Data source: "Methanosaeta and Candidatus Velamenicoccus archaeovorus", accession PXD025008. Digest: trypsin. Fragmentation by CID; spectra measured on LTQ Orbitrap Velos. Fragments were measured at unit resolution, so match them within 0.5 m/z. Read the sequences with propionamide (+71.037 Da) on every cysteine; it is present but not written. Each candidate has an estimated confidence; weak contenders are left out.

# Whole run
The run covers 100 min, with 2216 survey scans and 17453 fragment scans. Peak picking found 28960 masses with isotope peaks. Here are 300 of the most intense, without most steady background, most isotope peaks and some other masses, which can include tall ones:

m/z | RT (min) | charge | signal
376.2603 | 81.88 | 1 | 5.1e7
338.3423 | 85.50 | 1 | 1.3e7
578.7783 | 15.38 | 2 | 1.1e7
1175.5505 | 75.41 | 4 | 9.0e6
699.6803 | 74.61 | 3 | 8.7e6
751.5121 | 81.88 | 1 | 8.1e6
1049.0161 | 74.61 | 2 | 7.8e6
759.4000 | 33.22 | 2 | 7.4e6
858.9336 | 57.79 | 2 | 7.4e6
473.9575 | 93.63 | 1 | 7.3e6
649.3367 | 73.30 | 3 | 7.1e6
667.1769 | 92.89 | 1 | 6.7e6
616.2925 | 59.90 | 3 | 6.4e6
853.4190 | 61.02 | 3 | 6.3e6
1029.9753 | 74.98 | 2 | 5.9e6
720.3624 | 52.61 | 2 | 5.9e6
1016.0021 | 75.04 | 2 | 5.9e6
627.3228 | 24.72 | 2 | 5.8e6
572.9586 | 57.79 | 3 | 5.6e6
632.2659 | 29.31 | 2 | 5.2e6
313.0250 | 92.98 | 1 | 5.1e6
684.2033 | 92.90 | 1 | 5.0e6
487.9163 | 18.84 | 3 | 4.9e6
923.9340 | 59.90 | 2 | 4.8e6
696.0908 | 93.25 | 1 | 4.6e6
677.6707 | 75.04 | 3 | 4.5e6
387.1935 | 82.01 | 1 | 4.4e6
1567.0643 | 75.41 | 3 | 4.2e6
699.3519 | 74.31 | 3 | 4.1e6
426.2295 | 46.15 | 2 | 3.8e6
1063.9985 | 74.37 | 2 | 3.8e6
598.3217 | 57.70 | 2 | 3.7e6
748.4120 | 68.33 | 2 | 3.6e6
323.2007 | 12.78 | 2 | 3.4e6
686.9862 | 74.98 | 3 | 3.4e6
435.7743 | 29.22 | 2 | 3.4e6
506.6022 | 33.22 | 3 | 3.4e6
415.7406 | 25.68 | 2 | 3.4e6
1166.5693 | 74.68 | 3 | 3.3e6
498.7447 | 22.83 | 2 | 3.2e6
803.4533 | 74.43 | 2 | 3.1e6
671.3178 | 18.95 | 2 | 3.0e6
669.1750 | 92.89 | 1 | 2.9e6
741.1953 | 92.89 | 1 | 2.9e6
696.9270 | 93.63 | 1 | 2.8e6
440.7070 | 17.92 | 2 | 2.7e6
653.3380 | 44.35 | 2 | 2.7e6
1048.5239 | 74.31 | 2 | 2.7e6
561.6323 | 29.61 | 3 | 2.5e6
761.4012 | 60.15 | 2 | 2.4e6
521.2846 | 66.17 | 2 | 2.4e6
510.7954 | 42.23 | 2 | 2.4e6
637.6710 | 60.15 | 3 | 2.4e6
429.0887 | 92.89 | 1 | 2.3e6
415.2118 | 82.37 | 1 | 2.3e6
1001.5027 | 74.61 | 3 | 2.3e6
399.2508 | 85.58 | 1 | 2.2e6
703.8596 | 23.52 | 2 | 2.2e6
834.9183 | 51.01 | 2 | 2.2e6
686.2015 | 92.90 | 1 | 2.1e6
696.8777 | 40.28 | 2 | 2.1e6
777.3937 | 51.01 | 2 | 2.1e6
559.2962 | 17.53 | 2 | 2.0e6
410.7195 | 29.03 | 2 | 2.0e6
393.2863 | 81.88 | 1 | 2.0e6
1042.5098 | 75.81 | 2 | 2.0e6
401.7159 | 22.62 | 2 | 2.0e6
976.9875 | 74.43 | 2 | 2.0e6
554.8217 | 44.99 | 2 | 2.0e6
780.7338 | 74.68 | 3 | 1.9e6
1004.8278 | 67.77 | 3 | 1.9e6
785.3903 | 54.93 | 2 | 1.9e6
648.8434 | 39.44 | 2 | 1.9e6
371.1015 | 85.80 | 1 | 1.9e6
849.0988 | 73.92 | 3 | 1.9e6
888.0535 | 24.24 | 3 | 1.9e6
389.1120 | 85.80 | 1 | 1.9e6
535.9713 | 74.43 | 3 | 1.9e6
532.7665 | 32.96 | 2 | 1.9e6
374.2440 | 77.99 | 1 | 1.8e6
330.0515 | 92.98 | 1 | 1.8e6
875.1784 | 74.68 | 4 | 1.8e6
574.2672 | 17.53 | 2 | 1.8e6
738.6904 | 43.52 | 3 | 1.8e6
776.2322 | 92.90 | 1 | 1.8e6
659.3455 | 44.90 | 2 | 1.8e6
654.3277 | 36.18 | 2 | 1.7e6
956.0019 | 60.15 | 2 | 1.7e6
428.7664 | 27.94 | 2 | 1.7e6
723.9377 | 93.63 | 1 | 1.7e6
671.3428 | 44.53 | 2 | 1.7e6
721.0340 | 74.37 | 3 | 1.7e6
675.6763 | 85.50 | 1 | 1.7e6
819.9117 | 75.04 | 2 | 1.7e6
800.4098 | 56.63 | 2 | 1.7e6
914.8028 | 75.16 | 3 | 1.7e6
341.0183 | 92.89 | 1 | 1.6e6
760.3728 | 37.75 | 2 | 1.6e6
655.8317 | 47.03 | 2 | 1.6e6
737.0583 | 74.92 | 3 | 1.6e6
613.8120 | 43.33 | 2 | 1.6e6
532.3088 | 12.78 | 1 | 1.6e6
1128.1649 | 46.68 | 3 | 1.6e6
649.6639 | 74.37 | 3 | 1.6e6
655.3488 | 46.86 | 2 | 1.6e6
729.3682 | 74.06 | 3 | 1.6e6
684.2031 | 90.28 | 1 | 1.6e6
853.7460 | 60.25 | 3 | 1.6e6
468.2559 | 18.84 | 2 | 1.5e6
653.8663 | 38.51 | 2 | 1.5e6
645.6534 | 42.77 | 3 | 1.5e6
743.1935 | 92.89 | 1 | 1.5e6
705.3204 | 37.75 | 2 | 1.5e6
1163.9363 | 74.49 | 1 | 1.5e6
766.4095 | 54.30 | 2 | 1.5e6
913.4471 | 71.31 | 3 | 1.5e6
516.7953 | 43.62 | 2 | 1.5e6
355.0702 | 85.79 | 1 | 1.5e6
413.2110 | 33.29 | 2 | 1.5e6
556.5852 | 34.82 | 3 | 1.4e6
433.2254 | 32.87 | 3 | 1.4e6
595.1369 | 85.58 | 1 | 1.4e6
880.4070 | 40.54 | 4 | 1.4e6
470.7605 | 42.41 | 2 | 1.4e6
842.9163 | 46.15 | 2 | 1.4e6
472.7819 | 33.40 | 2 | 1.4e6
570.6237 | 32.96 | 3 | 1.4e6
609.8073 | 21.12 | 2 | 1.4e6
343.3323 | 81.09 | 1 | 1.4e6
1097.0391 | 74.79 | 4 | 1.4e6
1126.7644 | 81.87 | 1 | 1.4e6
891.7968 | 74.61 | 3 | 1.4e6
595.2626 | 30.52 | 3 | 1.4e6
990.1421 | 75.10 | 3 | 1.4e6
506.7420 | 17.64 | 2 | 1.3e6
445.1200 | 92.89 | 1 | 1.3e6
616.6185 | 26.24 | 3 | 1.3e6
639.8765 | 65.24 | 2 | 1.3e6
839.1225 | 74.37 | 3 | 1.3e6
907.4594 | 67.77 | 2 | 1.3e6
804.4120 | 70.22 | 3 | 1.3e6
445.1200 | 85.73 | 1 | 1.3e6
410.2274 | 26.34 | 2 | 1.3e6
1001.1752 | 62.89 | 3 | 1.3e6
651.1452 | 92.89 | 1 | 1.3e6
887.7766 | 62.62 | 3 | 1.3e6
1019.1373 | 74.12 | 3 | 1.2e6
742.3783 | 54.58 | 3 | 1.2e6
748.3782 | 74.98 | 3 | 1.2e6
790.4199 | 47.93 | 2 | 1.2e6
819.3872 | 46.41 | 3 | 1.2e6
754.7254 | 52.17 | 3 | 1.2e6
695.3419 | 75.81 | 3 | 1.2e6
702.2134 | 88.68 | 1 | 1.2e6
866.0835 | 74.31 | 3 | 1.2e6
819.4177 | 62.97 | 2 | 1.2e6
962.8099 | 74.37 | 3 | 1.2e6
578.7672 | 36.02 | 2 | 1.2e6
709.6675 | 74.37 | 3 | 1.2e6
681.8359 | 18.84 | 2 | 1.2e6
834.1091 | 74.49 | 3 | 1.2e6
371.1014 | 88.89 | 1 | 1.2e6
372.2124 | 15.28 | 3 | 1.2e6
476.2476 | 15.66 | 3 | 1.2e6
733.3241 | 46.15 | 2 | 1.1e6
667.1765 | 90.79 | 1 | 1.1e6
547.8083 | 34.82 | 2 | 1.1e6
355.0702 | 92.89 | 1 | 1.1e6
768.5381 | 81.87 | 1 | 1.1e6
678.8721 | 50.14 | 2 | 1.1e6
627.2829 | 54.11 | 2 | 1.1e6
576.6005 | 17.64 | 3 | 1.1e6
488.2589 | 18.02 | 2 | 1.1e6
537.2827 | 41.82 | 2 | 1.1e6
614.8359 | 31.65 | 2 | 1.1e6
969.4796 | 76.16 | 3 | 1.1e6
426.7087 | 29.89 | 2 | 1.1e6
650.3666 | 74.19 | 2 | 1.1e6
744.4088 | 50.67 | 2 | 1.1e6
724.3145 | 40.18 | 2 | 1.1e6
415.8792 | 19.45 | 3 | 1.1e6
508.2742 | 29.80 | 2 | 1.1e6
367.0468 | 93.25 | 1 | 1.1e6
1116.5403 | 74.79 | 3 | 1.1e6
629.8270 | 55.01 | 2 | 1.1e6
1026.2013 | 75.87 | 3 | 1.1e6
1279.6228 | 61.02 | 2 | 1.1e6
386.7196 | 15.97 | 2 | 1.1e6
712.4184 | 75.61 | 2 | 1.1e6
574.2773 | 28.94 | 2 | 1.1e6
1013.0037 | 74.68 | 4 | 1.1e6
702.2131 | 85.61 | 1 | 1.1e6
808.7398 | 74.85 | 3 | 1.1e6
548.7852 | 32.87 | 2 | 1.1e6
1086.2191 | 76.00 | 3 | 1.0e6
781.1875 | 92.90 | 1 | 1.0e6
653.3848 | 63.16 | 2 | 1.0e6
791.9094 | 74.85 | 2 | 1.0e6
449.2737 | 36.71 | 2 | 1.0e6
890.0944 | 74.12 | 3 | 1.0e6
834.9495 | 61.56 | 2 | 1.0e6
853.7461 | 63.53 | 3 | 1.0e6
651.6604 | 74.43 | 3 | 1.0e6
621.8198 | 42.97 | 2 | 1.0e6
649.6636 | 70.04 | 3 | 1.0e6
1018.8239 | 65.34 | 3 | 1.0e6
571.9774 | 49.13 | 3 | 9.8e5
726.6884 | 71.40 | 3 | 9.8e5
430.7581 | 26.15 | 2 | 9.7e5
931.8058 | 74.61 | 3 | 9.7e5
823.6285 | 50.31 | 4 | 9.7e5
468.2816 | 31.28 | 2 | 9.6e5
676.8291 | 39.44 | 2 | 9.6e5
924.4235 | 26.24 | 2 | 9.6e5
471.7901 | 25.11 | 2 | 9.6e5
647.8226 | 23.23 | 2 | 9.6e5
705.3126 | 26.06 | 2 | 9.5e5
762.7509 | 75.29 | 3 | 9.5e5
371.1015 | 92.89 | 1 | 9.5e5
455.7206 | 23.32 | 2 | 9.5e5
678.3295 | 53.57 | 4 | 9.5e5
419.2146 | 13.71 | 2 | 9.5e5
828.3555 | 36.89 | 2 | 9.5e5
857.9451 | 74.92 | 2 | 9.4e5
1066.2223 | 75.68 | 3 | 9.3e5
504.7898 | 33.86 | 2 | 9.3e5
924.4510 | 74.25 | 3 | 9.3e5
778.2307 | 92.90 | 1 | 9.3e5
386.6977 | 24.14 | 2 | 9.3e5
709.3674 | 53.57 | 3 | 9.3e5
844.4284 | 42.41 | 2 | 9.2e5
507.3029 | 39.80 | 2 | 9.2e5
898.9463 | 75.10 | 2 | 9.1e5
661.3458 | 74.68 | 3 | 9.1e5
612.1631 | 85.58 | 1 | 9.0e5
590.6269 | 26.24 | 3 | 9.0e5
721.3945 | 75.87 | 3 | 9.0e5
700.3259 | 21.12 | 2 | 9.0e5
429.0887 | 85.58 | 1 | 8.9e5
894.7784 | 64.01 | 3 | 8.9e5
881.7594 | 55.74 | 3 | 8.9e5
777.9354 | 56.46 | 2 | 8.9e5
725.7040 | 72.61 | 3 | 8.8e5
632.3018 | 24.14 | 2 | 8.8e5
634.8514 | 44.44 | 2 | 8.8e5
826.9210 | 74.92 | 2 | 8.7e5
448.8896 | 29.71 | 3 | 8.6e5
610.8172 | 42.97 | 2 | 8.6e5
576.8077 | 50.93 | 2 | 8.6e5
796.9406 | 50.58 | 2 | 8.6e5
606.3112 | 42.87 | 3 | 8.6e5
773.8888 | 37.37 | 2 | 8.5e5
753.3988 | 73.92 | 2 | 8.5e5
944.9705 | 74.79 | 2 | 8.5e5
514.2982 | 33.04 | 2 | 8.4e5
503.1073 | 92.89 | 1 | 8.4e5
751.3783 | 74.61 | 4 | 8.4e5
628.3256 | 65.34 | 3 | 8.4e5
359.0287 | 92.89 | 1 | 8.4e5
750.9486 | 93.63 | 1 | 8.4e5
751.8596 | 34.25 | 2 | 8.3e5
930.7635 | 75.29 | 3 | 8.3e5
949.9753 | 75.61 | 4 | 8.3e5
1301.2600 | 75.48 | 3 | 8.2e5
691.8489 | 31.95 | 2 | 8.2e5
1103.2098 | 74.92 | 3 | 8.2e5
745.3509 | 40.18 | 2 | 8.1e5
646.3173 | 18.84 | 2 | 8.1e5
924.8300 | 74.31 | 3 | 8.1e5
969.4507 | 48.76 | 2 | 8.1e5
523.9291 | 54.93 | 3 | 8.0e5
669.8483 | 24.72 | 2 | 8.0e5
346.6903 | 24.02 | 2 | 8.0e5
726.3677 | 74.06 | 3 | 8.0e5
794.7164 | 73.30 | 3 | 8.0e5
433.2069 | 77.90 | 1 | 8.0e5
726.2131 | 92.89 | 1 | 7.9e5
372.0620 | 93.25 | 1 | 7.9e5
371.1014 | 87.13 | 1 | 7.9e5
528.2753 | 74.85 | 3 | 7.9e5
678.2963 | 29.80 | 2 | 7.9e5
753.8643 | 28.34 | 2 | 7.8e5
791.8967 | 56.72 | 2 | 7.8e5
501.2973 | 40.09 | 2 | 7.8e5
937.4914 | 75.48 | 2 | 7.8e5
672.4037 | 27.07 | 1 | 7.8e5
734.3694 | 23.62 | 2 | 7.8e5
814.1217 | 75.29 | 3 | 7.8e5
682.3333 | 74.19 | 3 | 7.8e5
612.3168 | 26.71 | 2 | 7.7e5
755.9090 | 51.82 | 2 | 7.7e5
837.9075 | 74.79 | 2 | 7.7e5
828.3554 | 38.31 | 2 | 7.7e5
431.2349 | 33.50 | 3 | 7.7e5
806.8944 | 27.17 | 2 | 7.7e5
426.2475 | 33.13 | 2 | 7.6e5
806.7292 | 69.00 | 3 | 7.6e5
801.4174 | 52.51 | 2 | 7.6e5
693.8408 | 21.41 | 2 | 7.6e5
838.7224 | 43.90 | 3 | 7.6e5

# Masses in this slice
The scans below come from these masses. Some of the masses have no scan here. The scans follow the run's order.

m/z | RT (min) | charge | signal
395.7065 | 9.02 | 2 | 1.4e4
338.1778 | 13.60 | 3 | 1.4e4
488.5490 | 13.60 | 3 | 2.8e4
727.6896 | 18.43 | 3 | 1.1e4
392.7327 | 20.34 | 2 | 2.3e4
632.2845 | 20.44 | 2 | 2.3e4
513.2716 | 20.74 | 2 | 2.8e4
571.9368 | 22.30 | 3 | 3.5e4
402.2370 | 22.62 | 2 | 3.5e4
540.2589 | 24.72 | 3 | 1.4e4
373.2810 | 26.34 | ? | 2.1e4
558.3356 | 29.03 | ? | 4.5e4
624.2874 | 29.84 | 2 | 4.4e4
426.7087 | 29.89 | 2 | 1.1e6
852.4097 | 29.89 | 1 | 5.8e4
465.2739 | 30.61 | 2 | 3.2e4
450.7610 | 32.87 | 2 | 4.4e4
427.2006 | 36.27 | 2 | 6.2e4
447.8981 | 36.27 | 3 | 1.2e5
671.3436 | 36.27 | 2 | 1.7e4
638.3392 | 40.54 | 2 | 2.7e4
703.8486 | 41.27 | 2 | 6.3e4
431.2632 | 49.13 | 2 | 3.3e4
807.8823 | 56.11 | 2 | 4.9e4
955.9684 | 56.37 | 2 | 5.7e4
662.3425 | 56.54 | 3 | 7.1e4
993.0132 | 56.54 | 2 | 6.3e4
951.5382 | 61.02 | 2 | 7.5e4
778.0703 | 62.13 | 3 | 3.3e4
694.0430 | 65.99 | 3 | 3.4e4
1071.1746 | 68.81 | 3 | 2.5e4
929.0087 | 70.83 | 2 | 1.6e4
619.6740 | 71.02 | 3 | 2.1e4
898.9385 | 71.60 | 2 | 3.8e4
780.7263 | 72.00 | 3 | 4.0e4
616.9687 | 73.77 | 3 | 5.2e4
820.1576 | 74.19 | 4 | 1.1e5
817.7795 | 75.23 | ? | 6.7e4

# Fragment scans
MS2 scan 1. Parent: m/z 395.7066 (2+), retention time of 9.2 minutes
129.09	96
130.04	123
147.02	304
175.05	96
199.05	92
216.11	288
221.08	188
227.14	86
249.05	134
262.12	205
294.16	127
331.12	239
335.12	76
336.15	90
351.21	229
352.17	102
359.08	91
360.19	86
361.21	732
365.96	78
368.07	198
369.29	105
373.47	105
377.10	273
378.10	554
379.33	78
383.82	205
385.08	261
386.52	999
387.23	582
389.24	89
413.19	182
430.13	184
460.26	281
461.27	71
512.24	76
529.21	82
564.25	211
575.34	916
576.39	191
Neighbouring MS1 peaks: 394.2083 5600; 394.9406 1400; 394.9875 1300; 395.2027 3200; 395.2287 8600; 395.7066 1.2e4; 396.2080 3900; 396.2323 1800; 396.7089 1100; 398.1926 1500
Possible identities:
- TNDVVSR	very high
Fragment ions: 175.05 is y(1), 199.05 is b(2)-NH3, 216.11 is b(2), 262.12 is y(2), 331.12 is b(3), 361.21 is y(3), 386.52 is prec-H2O++, 413.19 is b(4)-NH3, 430.13 is b(4), 460.26 is y(4), 461.27 is y(4) M+1, 512.24 is b(5)-NH3, 529.21 is b(5), 575.34 is y(5), 576.39 is y(5) M+1

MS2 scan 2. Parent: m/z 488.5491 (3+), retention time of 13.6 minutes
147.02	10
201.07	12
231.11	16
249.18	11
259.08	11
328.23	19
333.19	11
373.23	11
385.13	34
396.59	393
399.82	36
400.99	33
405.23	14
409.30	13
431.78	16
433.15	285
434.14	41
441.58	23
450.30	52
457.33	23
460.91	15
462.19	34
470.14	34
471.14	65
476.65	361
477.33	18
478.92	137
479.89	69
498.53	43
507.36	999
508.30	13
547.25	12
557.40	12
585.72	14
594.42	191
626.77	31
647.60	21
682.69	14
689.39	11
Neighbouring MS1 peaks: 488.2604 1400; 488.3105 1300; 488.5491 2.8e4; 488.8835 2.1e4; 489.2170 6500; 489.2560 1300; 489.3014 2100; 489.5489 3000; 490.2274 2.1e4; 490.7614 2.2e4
Possible identities:
- EFCGGTHAQETGR	very high
Fragment ions: 396.59 is y(11)+++, 399.82 is y(7)++, 433.15 is b(3)-H2O, 434.14 is b(3)-H2O M+1, 450.30 is y(8)++, 462.19 is y(4), 478.92 is y(9)++, 507.36 is y(10)++, 594.42 is y(11)++

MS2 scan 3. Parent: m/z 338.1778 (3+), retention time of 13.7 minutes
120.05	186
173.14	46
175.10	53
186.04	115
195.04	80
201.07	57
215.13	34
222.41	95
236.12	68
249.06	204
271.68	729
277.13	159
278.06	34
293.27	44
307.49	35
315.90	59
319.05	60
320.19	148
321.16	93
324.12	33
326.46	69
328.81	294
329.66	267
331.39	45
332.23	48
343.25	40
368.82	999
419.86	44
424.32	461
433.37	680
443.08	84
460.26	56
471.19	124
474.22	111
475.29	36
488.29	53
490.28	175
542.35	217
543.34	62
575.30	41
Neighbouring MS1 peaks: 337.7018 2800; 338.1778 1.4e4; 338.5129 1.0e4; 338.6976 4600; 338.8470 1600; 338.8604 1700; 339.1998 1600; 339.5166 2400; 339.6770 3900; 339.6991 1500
Possible identities:
- FEGHPGQIK	low
Fragment ions: 120.05 is imm. F, 236.12 is b(4)++, 249.06 is a(2), 271.68 is y(5)++, 277.13 is b(2), 368.82 is y(7)++, 433.37 is y(8)++, 471.19 is b(4), 542.35 is y(5), 543.34 is y(5) M+1

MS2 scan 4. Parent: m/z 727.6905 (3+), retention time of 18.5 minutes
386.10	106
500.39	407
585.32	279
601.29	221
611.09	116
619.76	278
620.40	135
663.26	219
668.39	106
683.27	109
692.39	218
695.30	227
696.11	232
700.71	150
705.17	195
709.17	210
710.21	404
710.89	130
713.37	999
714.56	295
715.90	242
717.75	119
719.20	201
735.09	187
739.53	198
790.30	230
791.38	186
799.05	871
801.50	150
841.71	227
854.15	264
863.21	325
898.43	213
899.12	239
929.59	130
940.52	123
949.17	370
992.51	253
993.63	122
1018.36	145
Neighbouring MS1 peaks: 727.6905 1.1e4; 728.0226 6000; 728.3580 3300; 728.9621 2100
Possible identities:
- GQVTAGAQPQQGEQAETPQQK	high
Fragment ions: 500.39 is y(4), 585.32 is b(7), 601.29 is y(5), 695.30 is b(8)-H2O, 713.37 is b(8), 714.56 is b(8) M+1, 735.09 is y(13)++, 799.05 is y(14)++, 801.50 is y(7), 841.71 is b(17)++, 863.21 is y(16)++, 898.43 is y(17)++, 929.59 is y(8), 949.17 is y(18)++, 1018.36 is b(20)++

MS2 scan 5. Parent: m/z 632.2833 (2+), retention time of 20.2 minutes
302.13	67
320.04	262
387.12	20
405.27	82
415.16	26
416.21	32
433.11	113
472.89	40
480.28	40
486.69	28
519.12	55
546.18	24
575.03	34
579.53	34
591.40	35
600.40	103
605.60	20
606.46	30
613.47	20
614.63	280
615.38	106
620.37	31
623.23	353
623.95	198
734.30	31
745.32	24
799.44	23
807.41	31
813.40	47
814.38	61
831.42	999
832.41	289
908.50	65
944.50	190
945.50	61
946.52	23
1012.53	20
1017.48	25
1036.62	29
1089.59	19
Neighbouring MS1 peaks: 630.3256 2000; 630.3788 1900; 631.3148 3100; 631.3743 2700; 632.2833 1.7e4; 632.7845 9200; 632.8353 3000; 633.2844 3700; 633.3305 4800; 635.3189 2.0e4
Possible identities:
- DGM[Oxidation]LPNTNTER	very high
Fragment ions: 302.13 is b(3)-H2O, 320.04 is b(3), 387.12 is y(3)-H2O, 405.27 is y(3), 415.16 is b(4)-H2O, 433.11 is b(4), 472.89 is y(8)++, 519.12 is y(4), 620.37 is y(5), 623.23 is prec-H2O++, 734.30 is y(6), 745.32 is b(7), 813.40 is y(7)-H2O, 814.38 is y(7)-NH3, 831.42 is y(7), 832.41 is y(7) M+1, 944.50 is y(8), 945.50 is y(8) M+1, 1089.59 is b(10)

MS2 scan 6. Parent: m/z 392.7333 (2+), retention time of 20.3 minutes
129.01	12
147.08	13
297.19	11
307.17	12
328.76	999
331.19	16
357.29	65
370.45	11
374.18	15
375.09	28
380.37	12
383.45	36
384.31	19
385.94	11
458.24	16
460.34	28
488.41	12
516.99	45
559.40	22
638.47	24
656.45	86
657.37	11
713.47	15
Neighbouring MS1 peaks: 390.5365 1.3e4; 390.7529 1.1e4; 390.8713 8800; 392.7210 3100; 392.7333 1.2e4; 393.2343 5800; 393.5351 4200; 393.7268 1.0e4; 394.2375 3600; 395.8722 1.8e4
Possible identities:
- AGPVEALK	very high
Fragment ions: 328.76 is y(6)++, 357.29 is y(7)++, 460.34 is y(4), 559.40 is y(5), 656.45 is y(6), 657.37 is y(6) M+1

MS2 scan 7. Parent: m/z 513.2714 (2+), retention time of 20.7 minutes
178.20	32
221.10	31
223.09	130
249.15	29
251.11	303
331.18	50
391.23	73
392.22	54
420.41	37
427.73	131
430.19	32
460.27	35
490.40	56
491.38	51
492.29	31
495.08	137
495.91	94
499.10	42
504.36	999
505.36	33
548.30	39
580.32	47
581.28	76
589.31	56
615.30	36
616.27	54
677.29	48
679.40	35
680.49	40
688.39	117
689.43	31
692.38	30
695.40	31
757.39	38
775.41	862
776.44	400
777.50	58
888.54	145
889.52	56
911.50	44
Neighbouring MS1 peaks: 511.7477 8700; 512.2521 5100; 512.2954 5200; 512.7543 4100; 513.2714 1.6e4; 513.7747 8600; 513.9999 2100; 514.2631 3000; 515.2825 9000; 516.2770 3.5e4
Possible identities:
- HLSVEEVGR	very high
Fragment ions: 223.09 is a(2), 251.11 is b(2), 331.18 is y(3), 460.27 is y(4), 504.36 is prec-H2O++, 548.30 is b(5)-H2O, 589.31 is y(5), 677.29 is b(6)-H2O, 688.39 is y(6), 689.43 is y(6) M+1, 695.40 is b(6), 757.39 is y(7)-H2O, 775.41 is y(7), 776.44 is y(7) M+1, 888.54 is y(8), 889.52 is y(8) M+1

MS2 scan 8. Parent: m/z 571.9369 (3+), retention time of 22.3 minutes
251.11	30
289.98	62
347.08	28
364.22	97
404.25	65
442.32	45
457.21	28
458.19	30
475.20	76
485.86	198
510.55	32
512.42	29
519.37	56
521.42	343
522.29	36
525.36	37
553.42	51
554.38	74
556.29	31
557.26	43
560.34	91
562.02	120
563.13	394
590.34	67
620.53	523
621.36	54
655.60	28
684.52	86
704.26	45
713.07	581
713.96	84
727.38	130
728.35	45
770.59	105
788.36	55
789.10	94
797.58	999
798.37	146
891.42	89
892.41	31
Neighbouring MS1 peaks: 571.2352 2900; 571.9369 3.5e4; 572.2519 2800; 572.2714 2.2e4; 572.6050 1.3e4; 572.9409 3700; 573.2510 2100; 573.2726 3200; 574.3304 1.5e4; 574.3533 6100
Possible identities:
- CDGQVVASGVHADTAGR	very high
Fragment ions: 289.98 is b(2), 347.08 is b(3), 364.22 is y(7)++, 404.25 is y(4), 442.32 is y(9)++, 457.21 is b(4)-H2O, 458.19 is b(4)-NH3, 475.20 is b(4), 485.86 is y(10)++, 519.37 is y(5), 521.42 is y(11)++, 556.29 is b(5)-H2O, 557.26 is b(5)-NH3, 562.02 is y(12)-H2O++, 563.13 is b(11)++, 590.34 is y(6), 620.53 is y(13)++, 684.52 is y(14)++, 713.07 is y(15)++, 727.38 is y(7), 728.35 is y(7) M+1, 770.59 is y(16)++ or b(16)++

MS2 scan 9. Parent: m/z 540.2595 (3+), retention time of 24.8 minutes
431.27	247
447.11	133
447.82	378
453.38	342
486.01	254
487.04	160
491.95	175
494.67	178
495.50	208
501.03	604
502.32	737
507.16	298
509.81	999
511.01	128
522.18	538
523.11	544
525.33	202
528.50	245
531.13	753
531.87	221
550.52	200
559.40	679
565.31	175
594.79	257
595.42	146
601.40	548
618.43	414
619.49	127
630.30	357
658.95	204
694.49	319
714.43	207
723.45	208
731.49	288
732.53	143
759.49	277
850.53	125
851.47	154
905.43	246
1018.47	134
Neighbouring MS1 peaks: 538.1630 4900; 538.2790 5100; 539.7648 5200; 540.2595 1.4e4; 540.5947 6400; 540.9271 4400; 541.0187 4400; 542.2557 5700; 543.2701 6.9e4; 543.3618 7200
Possible identities:
- YHEM[Oxidation]EAQIVAQAGR	very high
Fragment ions: 431.27 is y(4), 453.38 is b(7)++, 502.32 is y(5), 509.81 is b(8)++, 522.18 is y(10)++, 550.52 is b(9)-H2O++, 559.40 is b(9)++, 594.79 is b(10)++, 601.40 is y(6), 658.95 is b(11)++, 694.49 is b(12)++, 714.43 is y(7), 905.43 is b(7), 1018.47 is b(8)

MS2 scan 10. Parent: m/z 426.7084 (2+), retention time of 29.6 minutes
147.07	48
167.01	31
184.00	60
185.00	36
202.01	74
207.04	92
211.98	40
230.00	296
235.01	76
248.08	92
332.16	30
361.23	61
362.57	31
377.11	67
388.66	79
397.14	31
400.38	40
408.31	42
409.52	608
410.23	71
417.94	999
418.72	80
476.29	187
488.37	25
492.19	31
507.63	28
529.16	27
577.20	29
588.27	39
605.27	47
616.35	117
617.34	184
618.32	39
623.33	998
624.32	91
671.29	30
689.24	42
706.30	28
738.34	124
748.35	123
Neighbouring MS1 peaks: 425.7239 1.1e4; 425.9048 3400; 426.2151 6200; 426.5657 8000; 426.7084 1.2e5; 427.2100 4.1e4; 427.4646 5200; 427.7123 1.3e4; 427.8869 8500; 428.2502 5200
Possible identities:
- NDFDLTK	very high
Fragment ions: 147.07 is y(1), 202.01 is a(2), 211.98 is b(2)-H2O, 230.00 is b(2), 248.08 is y(2), 361.23 is y(3), 377.11 is b(3), 417.94 is prec-H2O++, 476.29 is y(4), 492.19 is b(4), 577.20 is a(5), 588.27 is b(5)-NH3, 623.33 is y(5), 624.32 is y(5) M+1, 689.24 is b(6)-NH3, 706.30 is b(6), 738.34 is y(6)

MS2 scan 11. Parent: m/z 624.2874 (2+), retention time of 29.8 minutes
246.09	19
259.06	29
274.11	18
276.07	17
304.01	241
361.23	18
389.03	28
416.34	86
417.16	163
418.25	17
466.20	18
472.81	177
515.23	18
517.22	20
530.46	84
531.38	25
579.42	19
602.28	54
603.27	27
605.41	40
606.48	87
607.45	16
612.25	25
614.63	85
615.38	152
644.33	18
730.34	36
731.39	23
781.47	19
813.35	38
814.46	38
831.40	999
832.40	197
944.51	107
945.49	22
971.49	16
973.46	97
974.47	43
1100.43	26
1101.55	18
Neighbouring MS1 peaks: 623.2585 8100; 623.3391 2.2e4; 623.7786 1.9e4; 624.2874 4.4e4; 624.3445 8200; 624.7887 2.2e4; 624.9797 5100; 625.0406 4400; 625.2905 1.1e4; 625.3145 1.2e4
Compared with scan 5, the neutral mass is about 15.99 Da lighter. Shared peaks include that scan's y(7) and y(8)++. Moved by the same mass: that scan's b(4) to 417.16.
Possible identities:
- DGMLPNTNTER	high
Fragment ions: 304.01 is b(3) or y(2), 389.03 is a(4), 416.34 is y(7)++, 417.16 is b(4), 418.25 is b(4) M+1, 472.81 is y(8)++, 602.28 is y(5)-H2O, 615.38 is prec-H2O++, 813.35 is y(7)-H2O, 831.40 is y(7), 832.40 is y(7) M+1, 944.51 is y(8) or b(9)

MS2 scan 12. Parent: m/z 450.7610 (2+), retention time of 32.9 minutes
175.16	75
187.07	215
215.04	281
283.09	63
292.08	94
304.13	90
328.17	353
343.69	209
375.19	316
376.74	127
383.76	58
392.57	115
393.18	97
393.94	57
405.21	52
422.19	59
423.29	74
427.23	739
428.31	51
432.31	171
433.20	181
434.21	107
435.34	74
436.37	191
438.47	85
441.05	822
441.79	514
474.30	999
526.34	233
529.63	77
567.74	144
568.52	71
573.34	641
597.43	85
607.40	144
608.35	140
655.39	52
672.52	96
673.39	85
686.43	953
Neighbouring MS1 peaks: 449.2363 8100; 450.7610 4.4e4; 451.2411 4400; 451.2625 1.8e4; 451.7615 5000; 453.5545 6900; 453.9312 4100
Possible identities:
- DVLVVAER	very high
Fragment ions: 175.16 is y(1), 187.07 is a(2), 215.04 is b(2), 304.13 is y(2), 328.17 is b(3), 343.69 is y(6)++, 375.19 is y(3), 393.18 is y(7)++, 427.23 is b(4), 428.31 is b(4) M+1, 441.79 is prec-H2O++, 474.30 is y(4), 526.34 is b(5), 573.34 is y(5), 597.43 is b(6), 686.43 is y(6)

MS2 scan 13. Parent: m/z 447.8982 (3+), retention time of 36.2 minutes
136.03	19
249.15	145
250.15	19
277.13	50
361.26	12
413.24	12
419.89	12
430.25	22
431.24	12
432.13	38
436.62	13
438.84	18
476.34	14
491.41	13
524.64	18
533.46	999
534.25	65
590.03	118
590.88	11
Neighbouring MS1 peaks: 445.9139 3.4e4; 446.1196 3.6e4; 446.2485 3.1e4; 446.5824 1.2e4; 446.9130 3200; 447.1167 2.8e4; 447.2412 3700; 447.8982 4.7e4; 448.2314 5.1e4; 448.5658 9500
Possible identities:
- YIGRNDFDLTK	high
Fragment ions: 249.15 is a(2), 277.13 is b(2), 533.46 is y(9)++, 590.03 is y(10)++

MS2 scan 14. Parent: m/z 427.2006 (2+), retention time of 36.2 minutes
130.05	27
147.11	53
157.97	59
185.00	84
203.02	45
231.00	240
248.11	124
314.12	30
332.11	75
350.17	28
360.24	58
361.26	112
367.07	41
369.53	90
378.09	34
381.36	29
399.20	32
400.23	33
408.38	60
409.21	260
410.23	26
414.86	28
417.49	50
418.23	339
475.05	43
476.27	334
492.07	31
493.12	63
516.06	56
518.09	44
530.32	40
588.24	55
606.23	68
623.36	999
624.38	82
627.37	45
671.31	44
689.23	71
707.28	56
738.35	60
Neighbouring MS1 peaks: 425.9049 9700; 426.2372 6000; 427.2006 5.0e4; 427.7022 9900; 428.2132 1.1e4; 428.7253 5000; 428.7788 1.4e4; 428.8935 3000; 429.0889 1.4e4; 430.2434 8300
Relative to scan 10, this peptide measures about 0.98 Da heavier. The peaks in common include that scan's y(1), y(2), y(3), y(4), y(5) and y(6).
Possible identities:
- N[Deamidated]DFDLTK	very high
Fragment ions: 130.05 is y(1)-NH3, 147.11 is y(1), 203.02 is a(2), 231.00 is b(2), 248.11 is y(2), 350.17 is a(3), 360.24 is b(3)-H2O, 361.26 is y(3), 369.53 is y(6)++, 378.09 is b(3), 418.23 is prec-H2O++, 475.05 is b(4)-H2O, 476.27 is y(4), 493.12 is b(4), 588.24 is b(5)-H2O, 606.23 is b(5), 623.36 is y(5), 624.38 is y(5) M+1, 689.23 is b(6)-H2O, 707.28 is b(6), 738.35 is y(6)

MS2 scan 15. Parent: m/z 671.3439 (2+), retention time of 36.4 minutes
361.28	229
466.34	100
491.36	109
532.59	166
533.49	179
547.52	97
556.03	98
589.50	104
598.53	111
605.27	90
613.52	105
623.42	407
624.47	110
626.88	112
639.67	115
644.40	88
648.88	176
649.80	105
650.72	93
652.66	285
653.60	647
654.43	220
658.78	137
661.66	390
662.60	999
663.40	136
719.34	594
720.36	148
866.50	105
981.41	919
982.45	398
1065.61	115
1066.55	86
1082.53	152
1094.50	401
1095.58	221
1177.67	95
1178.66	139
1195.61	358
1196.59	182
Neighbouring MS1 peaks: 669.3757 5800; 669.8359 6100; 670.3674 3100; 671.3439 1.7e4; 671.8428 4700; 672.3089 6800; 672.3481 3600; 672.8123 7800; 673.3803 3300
Compared with scan 10, this peptide measures about 489.27 Da heavier. The peaks in common include that scan's y(3) and y(5). Moved by the same mass: scan 10's b(2) to 719.34 (b(6) here), b(3) to 866.50 (b(7) here), b(4) to 981.41 (b(8) here), b(6) to 1195.61 (b(10) here).
Possible identities:
- YIGRNDFDLTK	very high
Fragment ions: 361.28 is y(3), 491.36 is b(8)++, 533.49 is y(9)++, 598.53 is b(10)++, 623.42 is y(5), 624.47 is y(5) M+1, 662.60 is prec-H2O++, 719.34 is b(6), 866.50 is b(7), 981.41 is b(8), 982.45 is b(8) M+1, 1065.61 is y(9), 1066.55 is y(9) M+1, 1094.50 is b(9), 1095.58 is b(9) M+1, 1177.67 is b(10)-H2O, 1178.66 is y(10), 1195.61 is b(10), 1196.59 is b(10) M+1

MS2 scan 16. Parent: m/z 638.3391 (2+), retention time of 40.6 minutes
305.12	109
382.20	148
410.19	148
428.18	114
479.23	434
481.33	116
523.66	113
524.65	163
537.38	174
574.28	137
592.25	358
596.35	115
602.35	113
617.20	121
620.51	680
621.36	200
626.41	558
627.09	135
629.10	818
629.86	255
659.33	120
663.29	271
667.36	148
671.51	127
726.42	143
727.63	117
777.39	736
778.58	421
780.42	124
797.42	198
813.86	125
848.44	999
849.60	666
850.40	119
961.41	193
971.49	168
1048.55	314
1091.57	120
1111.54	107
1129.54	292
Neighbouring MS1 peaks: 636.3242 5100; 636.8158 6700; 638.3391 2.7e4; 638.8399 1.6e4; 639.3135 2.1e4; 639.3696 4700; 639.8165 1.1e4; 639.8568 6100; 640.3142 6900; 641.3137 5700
Possible identities:
- AGVSLANAICGTK	very high
Fragment ions: 305.12 is y(3), 410.19 is b(5)-H2O, 428.18 is b(5), 479.23 is y(4), 481.33 is y(9)++ or b(6)-H2O, 574.28 is y(5)-H2O or y(11)++, 592.25 is y(5), 596.35 is b(7)-NH3, 629.10 is prec-H2O++, 663.29 is y(6), 667.36 is b(8)-NH3, 777.39 is y(7), 778.58 is y(7) M+1, 780.42 is b(9)-NH3, 797.42 is b(9), 848.44 is y(8), 849.60 is y(8) M+1, 961.41 is y(9), 971.49 is b(10), 1048.55 is y(10), 1111.54 is b(12)-H2O, 1129.54 is b(12)

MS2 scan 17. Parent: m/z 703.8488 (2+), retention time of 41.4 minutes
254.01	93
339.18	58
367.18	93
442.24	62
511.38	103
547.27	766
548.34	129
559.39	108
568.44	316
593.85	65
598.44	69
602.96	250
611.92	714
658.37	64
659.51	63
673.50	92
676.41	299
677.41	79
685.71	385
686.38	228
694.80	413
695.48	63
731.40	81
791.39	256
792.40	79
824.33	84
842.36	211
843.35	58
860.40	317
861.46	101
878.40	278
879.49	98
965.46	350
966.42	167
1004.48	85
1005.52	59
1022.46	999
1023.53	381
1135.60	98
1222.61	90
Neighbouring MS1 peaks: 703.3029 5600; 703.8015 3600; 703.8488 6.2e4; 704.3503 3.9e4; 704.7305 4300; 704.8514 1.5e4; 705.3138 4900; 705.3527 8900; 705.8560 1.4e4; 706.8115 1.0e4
Possible identities:
- ALSIGSSDEPQFR	very high
Fragment ions: 254.01 is b(3)-H2O, 367.18 is b(4)-H2O, 442.24 is b(5), 511.38 is b(6)-H2O, 547.27 is y(4), 548.34 is y(4) M+1, 559.39 is y(10)-H2O++, 568.44 is y(10)++, 598.44 is b(7)-H2O, 602.96 is y(11)-H2O++, 611.92 is y(11)++, 658.37 is y(5)-H2O, 676.41 is y(5), 677.41 is y(5) M+1, 694.80 is prec-H2O++, 731.40 is b(8), 791.39 is y(6), 792.40 is y(6) M+1, 842.36 is b(9)-H2O, 843.35 is b(9)-H2O M+1, 860.40 is b(9), 861.46 is b(9) M+1, 878.40 is y(7), 879.49 is y(7) M+1, 965.46 is y(8), 966.42 is y(8) M+1, 1004.48 is y(9)-H2O, 1022.46 is y(9), 1023.53 is y(9) M+1, 1135.60 is y(10), 1222.61 is y(11)

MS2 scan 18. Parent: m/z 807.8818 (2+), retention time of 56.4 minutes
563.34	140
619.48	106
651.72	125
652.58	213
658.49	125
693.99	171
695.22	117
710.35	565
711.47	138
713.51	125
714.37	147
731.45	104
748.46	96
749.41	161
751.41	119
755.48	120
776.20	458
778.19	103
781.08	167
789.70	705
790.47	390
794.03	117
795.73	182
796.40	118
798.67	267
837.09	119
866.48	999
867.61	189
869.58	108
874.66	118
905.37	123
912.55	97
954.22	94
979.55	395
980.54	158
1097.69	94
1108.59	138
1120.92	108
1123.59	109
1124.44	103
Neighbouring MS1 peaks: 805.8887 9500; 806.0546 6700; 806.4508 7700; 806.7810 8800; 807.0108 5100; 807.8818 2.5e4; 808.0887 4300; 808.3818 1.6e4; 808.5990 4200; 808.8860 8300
Possible identities:
- FGSTNEIGVFEMGAR	high
Fragment ions: 563.34 is y(5), 710.35 is y(6), 711.47 is y(6) M+1, 731.45 is b(7)-H2O, 749.41 is b(7), 866.48 is y(8), 867.61 is y(8) M+1, 979.55 is y(9), 980.54 is y(9) M+1, 1108.59 is y(10)

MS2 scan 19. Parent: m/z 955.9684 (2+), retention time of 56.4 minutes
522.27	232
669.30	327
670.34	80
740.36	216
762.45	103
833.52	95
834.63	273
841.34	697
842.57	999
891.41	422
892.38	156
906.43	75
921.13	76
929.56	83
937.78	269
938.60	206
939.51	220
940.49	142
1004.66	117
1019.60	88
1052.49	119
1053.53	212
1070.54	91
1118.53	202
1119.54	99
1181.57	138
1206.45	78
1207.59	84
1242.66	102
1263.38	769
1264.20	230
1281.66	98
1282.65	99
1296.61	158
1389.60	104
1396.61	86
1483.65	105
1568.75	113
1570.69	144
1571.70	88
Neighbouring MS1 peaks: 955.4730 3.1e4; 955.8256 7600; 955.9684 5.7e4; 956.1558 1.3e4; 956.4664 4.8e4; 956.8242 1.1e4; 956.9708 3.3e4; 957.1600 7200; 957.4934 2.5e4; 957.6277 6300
Possible identities:
- ENVGSQDQVITAFGGFNK	very high
Fragment ions: 522.27 is y(5), 669.30 is y(6), 670.34 is y(6) M+1, 740.36 is y(7), 834.63 is y(16)++, 841.34 is y(8), 891.41 is y(17)++, 1052.49 is b(10)-H2O, 1053.53 is y(10), 1070.54 is b(10), 1181.57 is y(11), 1242.66 is b(12), 1296.61 is y(12), 1389.60 is b(13), 1568.75 is y(15)

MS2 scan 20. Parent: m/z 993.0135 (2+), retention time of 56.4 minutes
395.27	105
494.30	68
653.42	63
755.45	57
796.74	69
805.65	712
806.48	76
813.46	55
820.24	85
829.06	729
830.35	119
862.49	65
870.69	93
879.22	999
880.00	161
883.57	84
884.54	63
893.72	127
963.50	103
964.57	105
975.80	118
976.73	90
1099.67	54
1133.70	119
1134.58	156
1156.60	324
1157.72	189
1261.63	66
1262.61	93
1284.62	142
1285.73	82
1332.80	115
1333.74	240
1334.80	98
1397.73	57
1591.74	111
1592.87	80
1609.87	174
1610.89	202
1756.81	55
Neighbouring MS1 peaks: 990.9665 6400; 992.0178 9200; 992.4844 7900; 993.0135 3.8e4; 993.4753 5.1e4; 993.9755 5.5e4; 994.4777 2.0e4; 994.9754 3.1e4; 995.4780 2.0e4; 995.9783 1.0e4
Possible identities:
- SIEPLIAQGLTTQDEVDR	high
Fragment ions: 653.42 is b(6), 862.49 is y(7), 963.50 is y(8), 1133.70 is y(10), 1261.63 is y(11), 1332.80 is y(12)

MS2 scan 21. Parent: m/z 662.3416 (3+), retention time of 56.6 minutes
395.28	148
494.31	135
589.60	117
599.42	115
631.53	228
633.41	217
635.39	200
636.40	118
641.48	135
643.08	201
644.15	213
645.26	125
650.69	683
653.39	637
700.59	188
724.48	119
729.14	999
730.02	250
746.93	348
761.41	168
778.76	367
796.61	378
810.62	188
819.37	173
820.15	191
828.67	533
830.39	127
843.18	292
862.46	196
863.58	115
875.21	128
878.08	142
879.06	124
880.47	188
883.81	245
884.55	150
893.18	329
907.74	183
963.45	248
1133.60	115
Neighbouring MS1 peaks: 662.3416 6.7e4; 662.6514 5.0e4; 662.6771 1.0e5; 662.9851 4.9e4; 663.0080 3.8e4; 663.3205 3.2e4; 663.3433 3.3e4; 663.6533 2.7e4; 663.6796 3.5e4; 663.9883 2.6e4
Same neutral mass as scan 20, in a different charge state and at about the same time. Shared peaks include that scan's b(6), y(7), y(8) and y(10).
Possible identities:
- SIEPLIAQGLTTQDEVDR	very high
Fragment ions: 631.53 is y(11)++, 633.41 is y(5), 635.39 is b(6)-H2O, 653.39 is b(6), 724.48 is b(7), 761.41 is y(6), 828.67 is y(15)++, 862.46 is y(7), 863.58 is y(7) M+1, 893.18 is y(16)++, 963.45 is y(8), 1133.60 is y(10)

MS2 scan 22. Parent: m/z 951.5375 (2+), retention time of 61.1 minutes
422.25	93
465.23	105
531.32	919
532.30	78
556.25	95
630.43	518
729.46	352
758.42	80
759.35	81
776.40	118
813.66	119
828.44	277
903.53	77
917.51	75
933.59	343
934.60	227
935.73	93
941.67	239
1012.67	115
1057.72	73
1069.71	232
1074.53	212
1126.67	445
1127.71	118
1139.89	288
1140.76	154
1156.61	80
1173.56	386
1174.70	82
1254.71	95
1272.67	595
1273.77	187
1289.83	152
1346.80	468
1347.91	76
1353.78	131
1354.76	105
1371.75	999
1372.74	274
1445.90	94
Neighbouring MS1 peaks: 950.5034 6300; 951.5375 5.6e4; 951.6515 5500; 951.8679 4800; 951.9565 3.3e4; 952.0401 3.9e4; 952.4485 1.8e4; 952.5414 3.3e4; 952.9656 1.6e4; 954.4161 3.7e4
Possible identities:
- NISAAVGYGGALVVVPSISK	very high
Fragment ions: 531.32 is y(5), 532.30 is y(5) M+1, 556.25 is b(6), 630.43 is y(6), 729.46 is y(7), 758.42 is b(8)-H2O, 759.35 is b(8)-NH3, 776.40 is b(8), 828.44 is y(8), 941.67 is y(9), 1012.67 is y(10), 1057.72 is b(12)-NH3, 1069.71 is y(11), 1074.53 is b(12), 1126.67 is y(12), 1127.71 is y(12) M+1, 1156.61 is b(13)-NH3, 1173.56 is b(13), 1174.70 is b(13) M+1, 1254.71 is b(14)-H2O, 1272.67 is b(14), 1273.77 is b(14) M+1, 1289.83 is y(13), 1346.80 is y(14), 1347.91 is y(14) M+1, 1353.78 is b(15)-H2O, 1371.75 is b(15), 1372.74 is b(15) M+1, 1445.90 is y(15)

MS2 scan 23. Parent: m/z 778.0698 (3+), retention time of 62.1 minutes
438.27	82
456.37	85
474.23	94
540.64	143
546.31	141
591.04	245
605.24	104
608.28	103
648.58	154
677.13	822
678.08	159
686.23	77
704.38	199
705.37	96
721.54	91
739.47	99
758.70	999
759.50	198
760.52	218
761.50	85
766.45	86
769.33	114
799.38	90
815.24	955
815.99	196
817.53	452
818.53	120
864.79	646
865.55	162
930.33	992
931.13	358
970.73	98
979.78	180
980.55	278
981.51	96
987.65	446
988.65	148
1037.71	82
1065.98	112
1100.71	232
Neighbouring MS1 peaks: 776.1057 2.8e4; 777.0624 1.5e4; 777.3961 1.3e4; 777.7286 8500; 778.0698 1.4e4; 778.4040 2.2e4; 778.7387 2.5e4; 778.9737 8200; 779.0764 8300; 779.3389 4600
Possible identities:
- DSGDVMVLYGDTPLIRPQTVR	very high
Fragment ions: 474.23 is b(5), 540.64 is y(9)++, 591.04 is y(10)++, 605.24 is b(6), 648.58 is y(11)++, 677.13 is y(12)++, 704.38 is b(7), 705.37 is b(7) M+1, 739.47 is y(6)-NH3, 758.70 is y(13)++, 799.38 is b(8)-H2O, 815.24 is y(14)++, 817.53 is b(8), 818.53 is b(8) M+1, 864.79 is y(15)++, 930.33 is y(16)++, 970.73 is b(18)-H2O++ or y(17)-H2O++, 979.78 is y(17)++ or b(18)++, 980.55 is b(9), 981.51 is b(9) M+1, 1065.98 is y(19)++

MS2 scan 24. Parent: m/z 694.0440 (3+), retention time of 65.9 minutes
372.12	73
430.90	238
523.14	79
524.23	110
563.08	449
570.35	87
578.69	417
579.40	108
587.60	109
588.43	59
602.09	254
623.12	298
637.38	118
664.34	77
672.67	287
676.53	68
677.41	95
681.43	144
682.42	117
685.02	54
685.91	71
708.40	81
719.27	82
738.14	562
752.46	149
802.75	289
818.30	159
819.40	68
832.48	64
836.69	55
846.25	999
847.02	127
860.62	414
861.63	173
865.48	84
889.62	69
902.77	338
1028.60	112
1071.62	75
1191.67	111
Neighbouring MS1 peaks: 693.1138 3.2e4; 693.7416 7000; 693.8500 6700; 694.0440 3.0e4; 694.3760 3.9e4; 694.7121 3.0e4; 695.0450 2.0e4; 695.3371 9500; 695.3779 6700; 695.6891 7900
Possible identities:
- EFISEMVAQGKPVLFVGTK	very high
Fragment ions: 372.12 is b(3)-H2O, 430.90 is y(8)++, 523.14 is y(10)++, 587.60 is y(11)++, 602.09 is b(11)-H2O++ or y(17)+++, 623.12 is y(12)++, 664.34 is y(6), 672.67 is y(13)++, 719.27 is b(6)-H2O, 738.14 is y(14)++, 802.75 is y(15)++, 818.30 is b(7)-H2O, 819.40 is b(7)-H2O M+1, 846.25 is y(16)++, 860.62 is y(8), 861.63 is y(8) M+1, 902.77 is y(17)++, 1028.60 is y(10)-NH3

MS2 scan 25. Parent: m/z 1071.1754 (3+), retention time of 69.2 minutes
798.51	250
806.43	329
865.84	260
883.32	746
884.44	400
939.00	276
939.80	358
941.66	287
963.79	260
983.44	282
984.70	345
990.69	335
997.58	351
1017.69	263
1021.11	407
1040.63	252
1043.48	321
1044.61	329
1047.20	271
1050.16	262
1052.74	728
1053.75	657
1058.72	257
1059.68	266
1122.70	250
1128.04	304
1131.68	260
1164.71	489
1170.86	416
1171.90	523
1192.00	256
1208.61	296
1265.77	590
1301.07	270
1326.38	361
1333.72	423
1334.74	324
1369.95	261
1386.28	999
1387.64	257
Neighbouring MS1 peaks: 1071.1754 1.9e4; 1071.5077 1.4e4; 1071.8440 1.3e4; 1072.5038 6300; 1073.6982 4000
Possible identities:
- RQELSAIADFCTENNIYCISDEIYEK selected as M+2	low
- RQELSAIADFCTEN[Deamidated]NIYCISDEIYEK selected as M+1	very low
- RQELSAIADFCTENN[Deamidated]IYCISDEIYEK selected as M+1	very low
Fragment ions, assuming the first: 798.51 is b(7), 939.00 is b(16)++, 984.70 is b(9), 1131.68 is b(10), 1170.86 is y(9) or y(18)++, 1333.72 is y(10), 1334.74 is y(10) M+1, 1386.28 is b(23)++

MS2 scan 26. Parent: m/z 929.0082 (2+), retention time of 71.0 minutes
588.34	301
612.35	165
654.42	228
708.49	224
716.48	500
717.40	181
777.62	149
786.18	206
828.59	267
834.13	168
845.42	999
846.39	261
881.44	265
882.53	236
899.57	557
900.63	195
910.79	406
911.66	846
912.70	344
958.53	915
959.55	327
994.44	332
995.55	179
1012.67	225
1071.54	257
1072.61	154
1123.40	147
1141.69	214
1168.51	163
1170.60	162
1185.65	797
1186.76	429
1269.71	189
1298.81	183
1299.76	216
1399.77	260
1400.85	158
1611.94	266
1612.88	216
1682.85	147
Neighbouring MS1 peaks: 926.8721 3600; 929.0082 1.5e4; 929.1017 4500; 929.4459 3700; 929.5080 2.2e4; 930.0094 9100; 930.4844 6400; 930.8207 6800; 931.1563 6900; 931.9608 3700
Possible identities:
- TALTATLNILEQDNLAR	very high
Fragment ions: 588.34 is y(5), 654.42 is b(7)-H2O, 716.48 is y(6), 717.40 is y(6) M+1, 777.62 is y(14)-H2O++, 834.13 is y(15)-H2O++, 845.42 is y(7), 846.39 is y(7) M+1, 881.44 is b(9)-H2O, 899.57 is b(9), 900.63 is b(9) M+1, 958.53 is y(8), 959.55 is y(8) M+1, 1012.67 is b(10), 1071.54 is y(9), 1072.61 is y(9) M+1, 1141.69 is b(11), 1185.65 is y(10), 1186.76 is y(10) M+1, 1269.71 is b(12), 1298.81 is y(11), 1399.77 is y(12), 1400.85 is y(12) M+1, 1611.94 is b(15), 1612.88 is b(15) M+1, 1682.85 is b(16)

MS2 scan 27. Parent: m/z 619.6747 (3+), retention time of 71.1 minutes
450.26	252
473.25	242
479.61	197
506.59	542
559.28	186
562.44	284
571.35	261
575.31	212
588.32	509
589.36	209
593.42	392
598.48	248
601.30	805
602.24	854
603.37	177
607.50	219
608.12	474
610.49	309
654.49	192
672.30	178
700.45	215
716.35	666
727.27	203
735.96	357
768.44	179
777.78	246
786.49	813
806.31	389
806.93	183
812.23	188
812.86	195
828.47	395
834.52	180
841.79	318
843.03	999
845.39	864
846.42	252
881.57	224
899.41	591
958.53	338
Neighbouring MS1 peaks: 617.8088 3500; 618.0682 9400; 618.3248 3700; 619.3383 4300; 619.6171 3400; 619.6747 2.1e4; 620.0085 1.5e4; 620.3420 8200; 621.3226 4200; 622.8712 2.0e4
Same neutral mass as scan 26, at another charge and at about the same time. Shared peaks include that scan's b(9), y(5), y(6), y(7) and y(8).
Possible identities:
- TALTATLNILEQDNLAR	very high
Fragment ions: 450.26 is b(9)++, 473.25 is y(4), 479.61 is y(8)++, 559.28 is b(6), 562.44 is b(11)-H2O++, 571.35 is b(11)++ or y(5)-NH3, 588.32 is y(5), 589.36 is y(5) M+1, 593.42 is y(10)++, 672.30 is b(7), 700.45 is y(12)++, 716.35 is y(6), 735.96 is y(13)++, 768.44 is b(8)-H2O, 786.49 is y(14)++ or b(8), 806.31 is b(15)++, 841.79 is b(16)++, 843.03 is y(15)++, 845.39 is y(7), 846.42 is y(7) M+1, 899.41 is b(9), 958.53 is y(8)

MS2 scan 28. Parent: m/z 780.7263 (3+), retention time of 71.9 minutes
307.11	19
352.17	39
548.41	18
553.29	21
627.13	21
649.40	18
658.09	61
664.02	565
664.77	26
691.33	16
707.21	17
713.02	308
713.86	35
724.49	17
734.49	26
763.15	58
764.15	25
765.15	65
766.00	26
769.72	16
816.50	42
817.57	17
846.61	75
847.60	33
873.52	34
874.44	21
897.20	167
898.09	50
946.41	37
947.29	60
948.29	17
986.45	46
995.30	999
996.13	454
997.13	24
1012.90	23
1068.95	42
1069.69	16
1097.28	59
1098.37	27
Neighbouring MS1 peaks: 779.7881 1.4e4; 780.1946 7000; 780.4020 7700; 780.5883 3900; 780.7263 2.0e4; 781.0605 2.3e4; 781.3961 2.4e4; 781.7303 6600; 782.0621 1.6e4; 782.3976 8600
Possible identities:
- FGFPVTYFEEHLGPGTTALTR	very high
Fragment ions: 352.17 is b(3), 627.13 is y(12)++, 649.40 is b(6), 664.02 is y(18)+++, 713.02 is y(19)+++, 734.49 is b(12)++, 763.15 is b(13)++, 765.15 is y(14)++, 816.50 is y(8), 817.57 is y(8) M+1, 846.61 is y(15)++, 873.52 is y(9), 874.44 is y(9) M+1, 897.20 is y(16)++, 946.41 is y(17)++, 995.30 is y(18)++, 1097.28 is y(20)++

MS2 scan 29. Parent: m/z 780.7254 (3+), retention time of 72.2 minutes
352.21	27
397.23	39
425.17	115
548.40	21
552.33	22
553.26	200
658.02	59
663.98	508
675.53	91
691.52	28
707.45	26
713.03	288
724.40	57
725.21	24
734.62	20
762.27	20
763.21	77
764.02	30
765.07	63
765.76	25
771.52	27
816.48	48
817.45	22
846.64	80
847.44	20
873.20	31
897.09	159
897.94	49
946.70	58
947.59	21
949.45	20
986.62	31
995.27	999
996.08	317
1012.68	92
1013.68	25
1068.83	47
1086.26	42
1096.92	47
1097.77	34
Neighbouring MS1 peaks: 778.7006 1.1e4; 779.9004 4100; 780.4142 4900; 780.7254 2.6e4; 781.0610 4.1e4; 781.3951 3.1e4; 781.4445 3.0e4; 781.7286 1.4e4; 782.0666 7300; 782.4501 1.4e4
The same precursor as scan 28 and at about the same time. Shared peaks include scan 28's y(8), y(14)++, y(15)++, y(16)++, y(17)++, y(18)++, y(18)+++ and y(19)+++.
Possible identities:
- FGFPVTYFEEHLGPGTTALTR	very high
Fragment ions: 352.21 is b(3), 548.40 is b(5), 553.26 is y(11)-H2O++, 663.98 is y(18)+++, 691.52 is y(13)++, 713.03 is y(19)+++, 765.07 is y(14)++, 816.48 is y(8), 817.45 is y(8) M+1, 846.64 is y(15)++, 897.09 is y(16)++, 946.70 is y(17)++, 986.62 is y(10), 995.27 is y(18)++, 1068.83 is y(19)++

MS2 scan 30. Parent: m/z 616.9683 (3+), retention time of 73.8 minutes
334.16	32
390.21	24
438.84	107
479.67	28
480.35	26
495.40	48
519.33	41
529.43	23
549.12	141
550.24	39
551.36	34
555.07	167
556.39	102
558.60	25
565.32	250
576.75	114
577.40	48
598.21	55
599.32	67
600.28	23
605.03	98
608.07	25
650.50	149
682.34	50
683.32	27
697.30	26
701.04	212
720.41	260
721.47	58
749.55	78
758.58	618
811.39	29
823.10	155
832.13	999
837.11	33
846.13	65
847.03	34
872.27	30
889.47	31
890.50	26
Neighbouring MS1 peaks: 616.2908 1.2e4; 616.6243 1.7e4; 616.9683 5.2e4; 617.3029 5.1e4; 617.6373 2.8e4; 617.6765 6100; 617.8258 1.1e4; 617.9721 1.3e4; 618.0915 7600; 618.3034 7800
Possible identities:
- DAFDTFYLRPFDVSR	very high
Fragment ions: 334.16 is b(3), 438.84 is y(7)++, 495.40 is y(8)++, 549.12 is y(13)-H2O+++, 555.07 is y(13)+++, 556.39 is b(9)-H2O++, 565.32 is b(9)++, 576.75 is y(9)++, 605.03 is b(10)-H2O++, 650.50 is y(10)++, 697.30 is b(6), 701.04 is y(11)++, 720.41 is y(6), 721.47 is y(6) M+1, 758.58 is y(12)++, 823.10 is y(13)-H2O++, 832.13 is y(13)++

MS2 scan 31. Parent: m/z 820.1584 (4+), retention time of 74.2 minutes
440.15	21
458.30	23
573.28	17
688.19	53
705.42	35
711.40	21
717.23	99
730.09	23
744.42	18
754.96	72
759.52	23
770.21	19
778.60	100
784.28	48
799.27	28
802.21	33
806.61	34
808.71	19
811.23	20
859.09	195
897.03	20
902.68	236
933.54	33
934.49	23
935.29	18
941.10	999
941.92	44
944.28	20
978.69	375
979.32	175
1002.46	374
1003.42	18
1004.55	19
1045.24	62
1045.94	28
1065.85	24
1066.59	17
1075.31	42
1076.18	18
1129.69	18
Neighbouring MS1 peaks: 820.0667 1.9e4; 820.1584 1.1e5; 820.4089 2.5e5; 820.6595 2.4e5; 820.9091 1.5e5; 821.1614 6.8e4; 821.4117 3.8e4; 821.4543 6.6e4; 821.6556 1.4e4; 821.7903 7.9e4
Possible identities:
- GSEALDMLQAISSGHDGALAVLHASSPSDVVSR	high
Fragment ions: 458.30 is b(5), 688.19 is y(21)+++, 717.23 is y(22)+++, 754.96 is y(23)+++, 759.52 is y(7), 778.60 is y(24)+++, 859.09 is y(26)+++, 902.68 is y(27)+++, 933.54 is y(9), 934.49 is y(9) M+1, 941.10 is y(28)+++, 978.69 is y(29)+++, 979.32 is y(20)-H2O++, 1002.46 is y(30)+++, 1075.31 is y(22)++

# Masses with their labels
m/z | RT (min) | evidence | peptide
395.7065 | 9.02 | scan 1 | TNDVVSR
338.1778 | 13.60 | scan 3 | FEGHPGQIK (uncertain)
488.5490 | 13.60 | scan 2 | EFCGGTHAQETGR
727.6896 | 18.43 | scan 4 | GQVTAGAQPQQGEQAETPQQK
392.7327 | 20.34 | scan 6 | AGPVEALK
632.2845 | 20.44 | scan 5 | DGM[Oxidation]LPNTNTER
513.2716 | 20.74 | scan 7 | HLSVEEVGR
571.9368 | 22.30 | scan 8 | CDGQVVASGVHADTAGR
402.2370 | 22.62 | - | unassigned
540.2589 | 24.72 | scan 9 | YHEM[Oxidation]EAQIVAQAGR
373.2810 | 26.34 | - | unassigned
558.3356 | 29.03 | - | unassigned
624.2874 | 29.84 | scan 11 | DGMLPNTNTER
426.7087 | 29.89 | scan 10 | NDFDLTK
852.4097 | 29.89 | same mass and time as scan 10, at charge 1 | NDFDLTK
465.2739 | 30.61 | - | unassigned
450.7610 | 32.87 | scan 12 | DVLVVAER
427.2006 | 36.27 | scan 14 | N[Deamidated]DFDLTK
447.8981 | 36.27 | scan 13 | YIGRNDFDLTK
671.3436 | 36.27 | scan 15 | YIGRNDFDLTK
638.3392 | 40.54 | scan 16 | AGVSLANAICGTK
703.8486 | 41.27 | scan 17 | ALSIGSSDEPQFR
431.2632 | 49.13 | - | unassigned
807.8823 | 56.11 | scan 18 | FGSTNEIGVFEMGAR
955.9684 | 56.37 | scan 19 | ENVGSQDQVITAFGGFNK
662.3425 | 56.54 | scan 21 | SIEPLIAQGLTTQDEVDR
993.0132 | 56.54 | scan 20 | SIEPLIAQGLTTQDEVDR
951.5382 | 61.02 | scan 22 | NISAAVGYGGALVVVPSISK
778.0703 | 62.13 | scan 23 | DSGDVMVLYGDTPLIRPQTVR
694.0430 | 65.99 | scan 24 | EFISEMVAQGKPVLFVGTK
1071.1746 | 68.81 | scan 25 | RQELSAIADFCTENNIYCISDEIYEK selected as M+2 (uncertain)
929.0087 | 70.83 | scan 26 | TALTATLNILEQDNLAR
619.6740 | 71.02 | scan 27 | TALTATLNILEQDNLAR
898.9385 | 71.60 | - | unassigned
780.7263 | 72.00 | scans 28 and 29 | FGFPVTYFEEHLGPGTTALTR
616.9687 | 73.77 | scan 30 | DAFDTFYLRPFDVSR
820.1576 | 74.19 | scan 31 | GSEALDMLQAISSGHDGALAVLHASSPSDVVSR
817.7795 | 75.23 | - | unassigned